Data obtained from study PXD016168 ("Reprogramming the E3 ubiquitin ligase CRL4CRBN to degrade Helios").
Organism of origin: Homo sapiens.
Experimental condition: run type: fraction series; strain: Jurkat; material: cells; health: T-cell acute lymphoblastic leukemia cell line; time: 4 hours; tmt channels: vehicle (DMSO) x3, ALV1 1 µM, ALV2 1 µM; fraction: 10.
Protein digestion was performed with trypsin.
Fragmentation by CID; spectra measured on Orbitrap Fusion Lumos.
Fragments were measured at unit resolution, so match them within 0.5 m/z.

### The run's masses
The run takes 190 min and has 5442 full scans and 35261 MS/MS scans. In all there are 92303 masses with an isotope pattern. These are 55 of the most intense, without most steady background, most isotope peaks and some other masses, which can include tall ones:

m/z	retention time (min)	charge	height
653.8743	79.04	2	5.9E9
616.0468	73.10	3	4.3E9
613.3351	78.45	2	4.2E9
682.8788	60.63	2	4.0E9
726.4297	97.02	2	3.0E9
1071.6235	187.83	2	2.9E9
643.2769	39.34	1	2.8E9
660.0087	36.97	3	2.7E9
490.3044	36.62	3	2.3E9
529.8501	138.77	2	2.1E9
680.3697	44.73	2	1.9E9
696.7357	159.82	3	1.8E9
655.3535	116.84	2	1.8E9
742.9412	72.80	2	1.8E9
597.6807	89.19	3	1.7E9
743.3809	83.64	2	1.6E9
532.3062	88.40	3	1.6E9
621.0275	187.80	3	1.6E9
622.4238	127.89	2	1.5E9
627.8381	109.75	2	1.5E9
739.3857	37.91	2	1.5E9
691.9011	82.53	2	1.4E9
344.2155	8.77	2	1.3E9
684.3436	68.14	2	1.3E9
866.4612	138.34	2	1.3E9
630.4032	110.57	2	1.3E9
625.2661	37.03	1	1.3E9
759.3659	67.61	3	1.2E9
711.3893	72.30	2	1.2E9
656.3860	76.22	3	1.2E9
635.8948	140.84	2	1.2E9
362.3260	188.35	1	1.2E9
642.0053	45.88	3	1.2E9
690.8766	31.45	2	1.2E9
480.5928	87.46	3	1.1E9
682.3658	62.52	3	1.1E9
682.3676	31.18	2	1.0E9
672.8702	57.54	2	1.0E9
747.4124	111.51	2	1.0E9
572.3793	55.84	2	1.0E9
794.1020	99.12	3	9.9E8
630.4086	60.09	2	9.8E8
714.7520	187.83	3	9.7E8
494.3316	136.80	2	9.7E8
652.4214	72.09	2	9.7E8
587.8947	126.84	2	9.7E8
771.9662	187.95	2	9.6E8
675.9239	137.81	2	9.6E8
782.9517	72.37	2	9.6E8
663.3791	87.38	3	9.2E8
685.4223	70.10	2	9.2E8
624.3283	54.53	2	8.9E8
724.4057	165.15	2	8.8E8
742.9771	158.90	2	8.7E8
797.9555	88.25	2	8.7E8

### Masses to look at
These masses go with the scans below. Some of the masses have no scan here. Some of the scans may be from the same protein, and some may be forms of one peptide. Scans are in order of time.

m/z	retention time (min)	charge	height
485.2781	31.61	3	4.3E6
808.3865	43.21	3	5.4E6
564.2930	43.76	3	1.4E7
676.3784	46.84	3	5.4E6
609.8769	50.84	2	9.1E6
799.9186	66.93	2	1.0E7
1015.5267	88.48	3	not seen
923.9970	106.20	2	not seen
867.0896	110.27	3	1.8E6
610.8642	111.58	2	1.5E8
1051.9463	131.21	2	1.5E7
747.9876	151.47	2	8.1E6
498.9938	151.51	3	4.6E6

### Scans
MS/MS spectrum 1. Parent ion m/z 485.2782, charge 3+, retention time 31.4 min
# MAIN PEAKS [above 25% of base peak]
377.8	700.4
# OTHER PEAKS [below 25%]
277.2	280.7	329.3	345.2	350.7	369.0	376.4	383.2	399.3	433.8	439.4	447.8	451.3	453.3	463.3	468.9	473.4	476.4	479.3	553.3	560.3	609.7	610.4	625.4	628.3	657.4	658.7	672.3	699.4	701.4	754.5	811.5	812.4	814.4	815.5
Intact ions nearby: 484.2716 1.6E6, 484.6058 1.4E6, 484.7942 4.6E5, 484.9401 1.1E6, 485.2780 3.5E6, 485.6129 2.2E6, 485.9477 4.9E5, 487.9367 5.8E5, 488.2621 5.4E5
Putative peptide: [TMT6plex]-DAHFPPPSK[TMT6plex] - 0.99
Ion assignments: b3++ = 277.2 | y3++ = 280.7 | y4++ = 329.3 | b4++ = 350.7 | y5++ = 377.8 | b5++ = 399.3 | y6++ = 451.3 | p-H2O+++ = 479.3 | b3+ = 553.3 | y3+ = 560.3 | y4+ = 657.4 | b4+ = 700.4 | b4+ isotope = 701.4 | y5+ = 754.5

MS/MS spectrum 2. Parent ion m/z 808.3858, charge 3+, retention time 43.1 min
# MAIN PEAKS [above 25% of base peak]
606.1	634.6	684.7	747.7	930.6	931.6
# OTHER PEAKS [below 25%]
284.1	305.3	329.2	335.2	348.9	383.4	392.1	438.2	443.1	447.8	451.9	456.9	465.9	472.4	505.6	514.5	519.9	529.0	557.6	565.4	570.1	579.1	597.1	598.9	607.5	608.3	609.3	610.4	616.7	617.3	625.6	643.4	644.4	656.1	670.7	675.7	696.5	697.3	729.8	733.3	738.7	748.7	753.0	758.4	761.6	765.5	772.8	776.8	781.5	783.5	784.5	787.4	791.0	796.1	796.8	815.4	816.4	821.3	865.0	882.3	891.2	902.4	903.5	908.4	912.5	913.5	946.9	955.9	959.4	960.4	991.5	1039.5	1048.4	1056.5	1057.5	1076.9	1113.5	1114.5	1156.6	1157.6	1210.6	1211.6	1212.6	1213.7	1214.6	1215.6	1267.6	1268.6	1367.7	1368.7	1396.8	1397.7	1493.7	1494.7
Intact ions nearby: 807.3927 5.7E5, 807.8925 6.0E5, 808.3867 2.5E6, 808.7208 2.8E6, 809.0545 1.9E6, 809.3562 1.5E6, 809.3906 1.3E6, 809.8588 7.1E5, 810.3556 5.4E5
Putative peptide: [TMT6plex]-LEHSSFPEGPGPGSGDEANGPR - 0.99
Ion assignments: y3+ = 329.2 | b6++ = 465.9 | b2+ = 472.4 | y11++ = 529.0 | b8++ = 579.1 | y13++ = 606.1 | b9++ = 607.5 | b3+ = 609.3 | b3+ isotope = 610.4 | y14++ = 634.6 | y6+ = 643.4 | y6+ isotope = 644.4 | b11++ = 684.7 | b4+ = 696.5 | b4+ isotope = 697.3 | y16++ = 747.7 | y7+ = 758.4 | b13++ = 761.6 | b5-H2O+ = 765.5 | b5+ = 783.5 | b5+ isotope = 784.5 | y8+ = 815.4 | y8+ isotope = 816.4 | b16++ = 891.2 | y9+ = 902.4 | y9+ isotope = 903.5 | b6-H2O+ = 912.5 | b6-H2O+ isotope = 913.5 | b6+ = 930.6 | b6+ isotope = 931.6 | y10+ = 959.4 | y10+ isotope = 960.4 | y11+ = 1056.5 | y11+ isotope = 1057.5 | y12+ = 1113.5 | b8+ = 1156.6 | y13+ = 1210.6 | b9+ = 1213.7 | y14+ = 1267.6 | b11+ = 1367.7 | y16+ = 1493.7

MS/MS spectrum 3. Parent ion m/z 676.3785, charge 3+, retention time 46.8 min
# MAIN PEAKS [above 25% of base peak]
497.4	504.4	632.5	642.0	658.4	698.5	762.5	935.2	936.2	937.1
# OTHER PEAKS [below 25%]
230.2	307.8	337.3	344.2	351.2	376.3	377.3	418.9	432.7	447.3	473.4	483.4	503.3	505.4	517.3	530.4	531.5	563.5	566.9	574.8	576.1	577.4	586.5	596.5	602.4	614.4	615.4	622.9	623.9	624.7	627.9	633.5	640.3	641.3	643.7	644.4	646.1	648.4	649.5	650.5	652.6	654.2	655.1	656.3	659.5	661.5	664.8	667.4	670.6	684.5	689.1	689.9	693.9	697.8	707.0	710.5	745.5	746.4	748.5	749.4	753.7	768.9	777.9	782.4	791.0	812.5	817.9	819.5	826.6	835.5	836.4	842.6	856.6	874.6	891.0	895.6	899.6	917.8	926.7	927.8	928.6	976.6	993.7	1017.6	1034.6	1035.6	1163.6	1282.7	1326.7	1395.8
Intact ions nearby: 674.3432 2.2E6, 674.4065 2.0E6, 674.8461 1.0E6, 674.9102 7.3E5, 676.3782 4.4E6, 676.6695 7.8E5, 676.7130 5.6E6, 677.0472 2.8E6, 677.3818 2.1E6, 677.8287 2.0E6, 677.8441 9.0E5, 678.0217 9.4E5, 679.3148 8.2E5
Putative peptide: [TMT6plex]-NK[TMT6plex]YEC[Carbamidomethyl]ELQGAK[TMT6plex] - 0.99
Ion assignments: b1+ = 344.2 | y1+ = 376.3 | y1+ isotope = 377.3 | y2+ = 447.3 | b4++ = 497.4 | y3+ = 504.4 | y3+ isotope = 505.4 | b5++ = 577.4 | y4-H2O+ = 614.4 | y4-NH3+ = 615.4 | y4+ = 632.5 | y4+ isotope = 633.5 | b6++ = 642.0 | y9-H2O++ = 655.1 | p-H2O+++ = 670.6 | b2-NH3+ = 684.5 | b7++ = 698.5 | y5+ = 745.5 | y5+ isotope = 746.4 | b8++ = 762.5 | b9++ = 791.0 | b10++ = 826.6 | y10++ = 842.6 | y6+ = 874.6 | b4+ = 993.7 | y7+ = 1034.6 | y7+ isotope = 1035.6 | y8+ = 1163.6 | b6+ = 1282.7 | y9+ = 1326.7 | b7+ = 1395.8

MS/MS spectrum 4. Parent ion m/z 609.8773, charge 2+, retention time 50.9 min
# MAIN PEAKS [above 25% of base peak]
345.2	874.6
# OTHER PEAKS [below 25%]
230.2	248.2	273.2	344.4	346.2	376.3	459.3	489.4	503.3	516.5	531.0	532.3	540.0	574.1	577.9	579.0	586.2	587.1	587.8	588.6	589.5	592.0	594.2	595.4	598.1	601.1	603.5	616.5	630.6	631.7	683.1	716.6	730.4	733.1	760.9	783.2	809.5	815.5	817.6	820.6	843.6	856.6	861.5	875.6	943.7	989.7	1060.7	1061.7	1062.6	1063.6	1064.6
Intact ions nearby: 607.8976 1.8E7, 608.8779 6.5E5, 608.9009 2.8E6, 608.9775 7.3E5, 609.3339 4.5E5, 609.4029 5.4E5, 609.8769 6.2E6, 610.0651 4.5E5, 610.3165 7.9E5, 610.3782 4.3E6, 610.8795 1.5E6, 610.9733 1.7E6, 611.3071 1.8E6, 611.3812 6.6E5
Putative peptide: [TMT6plex]-N[Deamidated]GTLNIK[TMT6plex] - 0.99
Ion assignments: b1+ = 345.2 | y1+ = 376.3 | y2+ = 489.4 | p-H2O++ = 601.1 | y3+ = 603.5 | y4+ = 716.6 | b5+ = 730.4 | b6+ = 843.6 | y6+ = 874.6 | y6+ isotope = 875.6

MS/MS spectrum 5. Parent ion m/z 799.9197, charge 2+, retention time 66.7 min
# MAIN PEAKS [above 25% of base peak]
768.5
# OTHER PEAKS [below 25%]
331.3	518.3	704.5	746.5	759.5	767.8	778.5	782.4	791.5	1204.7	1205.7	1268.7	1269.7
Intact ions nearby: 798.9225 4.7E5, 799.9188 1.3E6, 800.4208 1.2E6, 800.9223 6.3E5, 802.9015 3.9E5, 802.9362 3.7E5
Putative peptide: [TMT6plex]-TPYLTM[Oxidation]EEITR - 0.90
Ion assignments: b1+ = 331.3 | y4+ = 518.3 | b4+ = 704.5 | y10+ = 1268.7

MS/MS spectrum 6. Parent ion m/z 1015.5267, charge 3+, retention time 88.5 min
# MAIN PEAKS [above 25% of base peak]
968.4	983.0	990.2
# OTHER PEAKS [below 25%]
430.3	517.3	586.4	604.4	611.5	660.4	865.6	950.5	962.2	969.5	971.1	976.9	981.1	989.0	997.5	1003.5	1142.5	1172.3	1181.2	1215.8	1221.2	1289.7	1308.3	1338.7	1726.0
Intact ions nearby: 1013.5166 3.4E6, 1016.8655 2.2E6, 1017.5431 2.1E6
Putative peptide: [TMT6plex]-TVSSPPTS[Phospho]PRPGSAATVSASTSNIIPPR - 0.75; [TMT6plex]-TVSS[Phospho]PPTSPRPGSAATVSASTSNIIPPR - 0.10
Too few site-determining ions to place the modification firmly.
Ion assignments, assuming the first: b2+ = 430.3 | b4-H2O+ = 586.4 | b4+ = 604.4 | b8-H3PO4+ = 968.4 | b8-H3PO4+ isotope = 969.5 | p-H3PO4+++ = 983.0 | y20++ = 990.2 | y18+ = 1726.0

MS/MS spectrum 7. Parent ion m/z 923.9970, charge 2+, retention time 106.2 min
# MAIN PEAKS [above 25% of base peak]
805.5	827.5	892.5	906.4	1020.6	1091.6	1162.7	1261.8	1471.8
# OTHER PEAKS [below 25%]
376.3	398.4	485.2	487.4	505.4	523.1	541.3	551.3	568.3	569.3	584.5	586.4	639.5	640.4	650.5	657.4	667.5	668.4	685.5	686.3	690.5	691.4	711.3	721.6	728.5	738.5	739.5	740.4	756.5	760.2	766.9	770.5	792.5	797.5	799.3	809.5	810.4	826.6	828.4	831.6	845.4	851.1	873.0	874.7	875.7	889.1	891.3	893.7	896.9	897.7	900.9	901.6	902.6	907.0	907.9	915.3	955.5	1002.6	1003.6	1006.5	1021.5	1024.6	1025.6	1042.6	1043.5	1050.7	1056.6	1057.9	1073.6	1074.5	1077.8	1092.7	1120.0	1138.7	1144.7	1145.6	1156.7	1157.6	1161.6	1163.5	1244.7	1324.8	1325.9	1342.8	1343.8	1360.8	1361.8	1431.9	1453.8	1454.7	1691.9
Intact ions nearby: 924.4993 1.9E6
Putative peptide: TNLSAVVAAQSNWEK[TMT6plex] - 0.99
Ion assignments: y1+ = 376.3 | b4-H2O+ = 398.4 | y2+ = 505.4 | b6-H2O+ = 568.3 | b6-NH3+ = 569.3 | b6+ = 586.4 | a7+ = 657.4 | b7-H2O+ = 667.5 | b7-NH3+ = 668.4 | b7+ = 685.5 | b7+ isotope = 686.3 | y3+ = 691.4 | a8+ = 728.5 | b8-H2O+ = 738.5 | b8-NH3+ = 739.5 | b8-NH3+ isotope = 740.4 | b8+ = 756.5 | y4+ = 805.5 | b9-H2O+ = 809.5 | b9+ = 827.5 | b9+ isotope = 828.4 | y5+ = 892.5 | y5+ isotope = 893.7 | p-H2O++ = 915.3 | b10+ = 955.5 | y6-H2O+ = 1002.6 | y6-NH3+ = 1003.6 | y6+ = 1020.6 | y6+ isotope = 1021.5 | b11-H2O+ = 1024.6 | b11+ = 1042.6 | b11+ isotope = 1043.5 | y7-H2O+ = 1073.6 | y7+ = 1091.6 | y7+ isotope = 1092.7 | b12-H2O+ = 1138.7 | y8-H2O+ = 1144.7 | b12+ = 1156.7 | b12+ isotope = 1157.6 | y8+ = 1162.7 | y8+ isotope = 1163.5 | y9-NH3+ = 1244.7 | y9+ = 1261.8 | b13+ or y10-H2O+ = 1342.8 | y10+ = 1360.8 | y10+ isotope = 1361.8 | y11+ = 1431.9 | b14-H2O+ = 1453.8 | b14-NH3+ = 1454.7 | b14+ = 1471.8

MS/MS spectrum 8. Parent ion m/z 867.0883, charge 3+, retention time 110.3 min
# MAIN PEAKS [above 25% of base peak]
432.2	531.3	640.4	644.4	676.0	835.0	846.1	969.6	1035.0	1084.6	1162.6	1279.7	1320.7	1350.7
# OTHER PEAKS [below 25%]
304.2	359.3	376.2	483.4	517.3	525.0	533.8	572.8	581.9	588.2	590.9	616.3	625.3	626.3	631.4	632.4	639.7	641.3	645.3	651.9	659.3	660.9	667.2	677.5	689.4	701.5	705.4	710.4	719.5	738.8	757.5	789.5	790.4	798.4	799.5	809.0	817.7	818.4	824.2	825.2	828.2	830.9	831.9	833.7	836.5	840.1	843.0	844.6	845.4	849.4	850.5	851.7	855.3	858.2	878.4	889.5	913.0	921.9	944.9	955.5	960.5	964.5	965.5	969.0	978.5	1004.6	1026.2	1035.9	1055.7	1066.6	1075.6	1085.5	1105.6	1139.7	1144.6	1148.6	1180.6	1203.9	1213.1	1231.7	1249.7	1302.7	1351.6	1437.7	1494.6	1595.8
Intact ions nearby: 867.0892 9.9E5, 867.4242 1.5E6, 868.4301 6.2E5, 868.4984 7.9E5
Putative peptide: [TMT6plex]-ESAN[Deamidated]GFETNVASGTC[Carbamidomethyl]SIIVQER - 0.95
Ion assignments: y2+ = 304.2 | b1+ = 359.3 | y3+ = 432.2 | b7++ = 483.4 | b3+ = 517.3 | y4+ = 531.3 | y10++ = 581.9 | b10++ = 640.4 | y5+ = 644.4 | y5+ isotope = 645.3 | y12-H2O++ = 651.9 | y12++ = 660.9 | b11-H2O++ = 667.2 | b11++ = 676.0 | b5+ = 689.4 | y13-H2O++ = 701.5 | b12++ = 719.5 | y6+ = 757.5 | b14-H2O++ = 789.5 | b14++ = 798.4 | b6-H2O+ or y15++ = 818.4 | b6+ = 836.5 | y7+ = 844.6 | y7+ isotope = 845.4 | b15++ = 878.4 | b16-H2O++ = 913.0 | b7+ = 965.5 | b17-H2O++ = 969.6 | b17++ = 978.5 | y8+ = 1004.6 | b18-H2O++ = 1026.2 | b18++ = 1035.0 | b8+ = 1066.6 | b19-H2O++ = 1075.6 | b19++ = 1084.6 | y9+ = 1105.6 | b20-H2O++ = 1139.7 | y10-H2O+ = 1144.6 | b20++ = 1148.6 | y10+ = 1162.6 | b9+ = 1180.6 | b21++ = 1213.1 | y11-H2O+ = 1231.7 | y11+ = 1249.7 | b10+ = 1279.7 | y12-H2O+ = 1302.7 | y12+ = 1320.7 | b11+ = 1350.7 | b11+ isotope = 1351.6 | b12+ = 1437.7 | b13+ = 1494.6 | b14+ = 1595.8

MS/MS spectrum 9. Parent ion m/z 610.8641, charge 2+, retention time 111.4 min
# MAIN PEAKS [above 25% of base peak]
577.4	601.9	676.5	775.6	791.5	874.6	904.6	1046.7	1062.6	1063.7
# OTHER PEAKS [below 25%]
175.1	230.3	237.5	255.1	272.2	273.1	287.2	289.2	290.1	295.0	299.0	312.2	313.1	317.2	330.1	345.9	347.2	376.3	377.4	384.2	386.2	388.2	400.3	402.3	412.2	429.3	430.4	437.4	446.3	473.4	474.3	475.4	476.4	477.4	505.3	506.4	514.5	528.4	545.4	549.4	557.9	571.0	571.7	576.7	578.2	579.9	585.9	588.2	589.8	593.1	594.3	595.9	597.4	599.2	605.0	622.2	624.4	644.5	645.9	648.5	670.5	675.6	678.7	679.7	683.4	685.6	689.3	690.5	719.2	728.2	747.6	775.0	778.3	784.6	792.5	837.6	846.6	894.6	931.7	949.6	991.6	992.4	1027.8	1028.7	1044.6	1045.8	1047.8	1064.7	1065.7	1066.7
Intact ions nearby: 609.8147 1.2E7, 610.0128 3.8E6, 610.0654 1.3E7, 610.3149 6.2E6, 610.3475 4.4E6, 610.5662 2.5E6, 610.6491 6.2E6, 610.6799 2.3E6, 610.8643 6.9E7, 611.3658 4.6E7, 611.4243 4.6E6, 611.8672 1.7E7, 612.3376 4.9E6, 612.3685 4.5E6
Putative peptide: [TMT6plex]-SLFVVVGDR - 0.99
Ion assignments: y1+ = 175.1 | y2-H2O+ = 272.2 | a1+ = 289.2 | b1+ = 317.2 | y3-NH3+ = 330.1 | y3+ = 347.2 | a2+ = 402.3 | y4-NH3+ = 429.3 | b2+ = 430.4 | y4+ = 446.3 | y5-NH3+ = 528.4 | y5+ = 545.4 | a3+ = 549.4 | b3+ = 577.4 | b3+ isotope = 578.2 | p-H2O++ = 601.9 | y6+ = 644.5 | a4+ = 648.5 | b4+ = 676.5 | a5+ = 747.6 | b5+ = 775.6 | y7+ = 791.5 | y7+ isotope = 792.5 | b6+ = 874.6 | y8+ = 904.6 | b7+ = 931.7 | b8-H2O+ = 1028.7 | b8+ = 1046.7 | b8+ isotope = 1047.8

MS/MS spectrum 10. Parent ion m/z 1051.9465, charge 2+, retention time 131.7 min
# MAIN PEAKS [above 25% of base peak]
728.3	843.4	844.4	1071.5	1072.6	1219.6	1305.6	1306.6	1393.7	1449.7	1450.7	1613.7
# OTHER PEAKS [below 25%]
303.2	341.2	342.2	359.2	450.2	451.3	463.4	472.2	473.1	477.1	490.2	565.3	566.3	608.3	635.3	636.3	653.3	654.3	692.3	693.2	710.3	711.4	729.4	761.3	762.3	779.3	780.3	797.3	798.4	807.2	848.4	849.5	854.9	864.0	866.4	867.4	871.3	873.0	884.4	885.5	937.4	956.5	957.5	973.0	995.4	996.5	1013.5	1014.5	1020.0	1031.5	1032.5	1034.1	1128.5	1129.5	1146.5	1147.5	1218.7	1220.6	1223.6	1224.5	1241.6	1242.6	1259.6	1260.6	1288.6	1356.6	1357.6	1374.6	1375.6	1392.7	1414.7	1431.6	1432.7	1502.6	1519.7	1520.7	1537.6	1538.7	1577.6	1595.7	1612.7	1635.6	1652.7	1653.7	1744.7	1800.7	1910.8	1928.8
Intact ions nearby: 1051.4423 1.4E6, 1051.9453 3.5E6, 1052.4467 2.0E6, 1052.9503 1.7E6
Putative peptide: unassigned

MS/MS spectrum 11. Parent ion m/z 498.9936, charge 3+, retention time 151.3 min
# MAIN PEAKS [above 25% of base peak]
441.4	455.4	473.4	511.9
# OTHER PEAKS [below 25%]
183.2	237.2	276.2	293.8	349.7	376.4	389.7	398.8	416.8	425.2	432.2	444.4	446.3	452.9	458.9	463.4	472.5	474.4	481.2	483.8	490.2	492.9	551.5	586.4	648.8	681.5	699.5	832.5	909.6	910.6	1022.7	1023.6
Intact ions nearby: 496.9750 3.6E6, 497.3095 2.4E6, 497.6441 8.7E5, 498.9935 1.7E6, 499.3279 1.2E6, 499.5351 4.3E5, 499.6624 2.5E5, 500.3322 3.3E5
Putative peptide: [TMT6plex]-ILEGGPILPK[TMT6plex] - 0.99
Ion assignments: y2++ = 237.2 | y3++ = 293.8 | y1+ = 376.4 | y5++ or b6++ = 398.8 | b7++ or y2-H2O+ = 455.4 | y2+ = 473.4 | y2+ isotope = 474.4 | b8++ = 511.9 | b9-H2O++ = 551.5 | y3+ = 586.4 | b5+ or y4+ = 699.5 | b7+ = 909.6 | b8+ = 1022.7 | b8+ isotope = 1023.6

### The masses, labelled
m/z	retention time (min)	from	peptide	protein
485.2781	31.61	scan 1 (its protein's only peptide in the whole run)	[TMT6plex]-DAHFPPPSK[TMT6plex]	OCIAD2 (rests on one peptide)
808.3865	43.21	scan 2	[TMT6plex]-LEHSSFPEGPGPGSGDEANGPR	SPTBN2
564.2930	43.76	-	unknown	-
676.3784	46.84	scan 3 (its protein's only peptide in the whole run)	[TMT6plex]-NK[TMT6plex]YEC[Carbamidomethyl]ELQGAK[TMT6plex]	BRMS1 (rests on one peptide)
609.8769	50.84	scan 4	[TMT6plex]-N[Deamidated]GTLNIK[TMT6plex]	NAT10
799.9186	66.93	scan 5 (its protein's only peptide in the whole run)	[TMT6plex]-TPYLTM[Oxidation]EEITR	THEMIS (rests on one peptide)
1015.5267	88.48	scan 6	[TMT6plex]-TVSSPPTS[Phospho]PRPGSAATVSASTSNIIPPR (site uncertain)	SRP72
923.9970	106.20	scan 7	TNLSAVVAAQSNWEK[TMT6plex]	SRP72
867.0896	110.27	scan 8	[TMT6plex]-ESAN[Deamidated]GFETNVASGTC[Carbamidomethyl]SIIVQER	ARID4A
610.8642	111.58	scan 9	[TMT6plex]-SLFVVVGDR	NAT10
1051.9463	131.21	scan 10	unknown	-
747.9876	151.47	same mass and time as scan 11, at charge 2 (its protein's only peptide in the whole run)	[TMT6plex]-ILEGGPILPK[TMT6plex]	TPX2 (rests on one peptide)
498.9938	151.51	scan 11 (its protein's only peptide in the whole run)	[TMT6plex]-ILEGGPILPK[TMT6plex]	TPX2 (rests on one peptide)

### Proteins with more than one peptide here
- Scans 4 and 9: 2 peptides of RNA cytidine acetyltransferase (NAT10, Q9H0A0). These scans cover residues 24-32 and 82-88 of its 1025 residues.
- Scans 6 and 7: 2 peptides of Signal recognition particle subunit SRP72 (SRP72, O76094). These scans cover residues 149-163 and 618-645 of its 671 residues.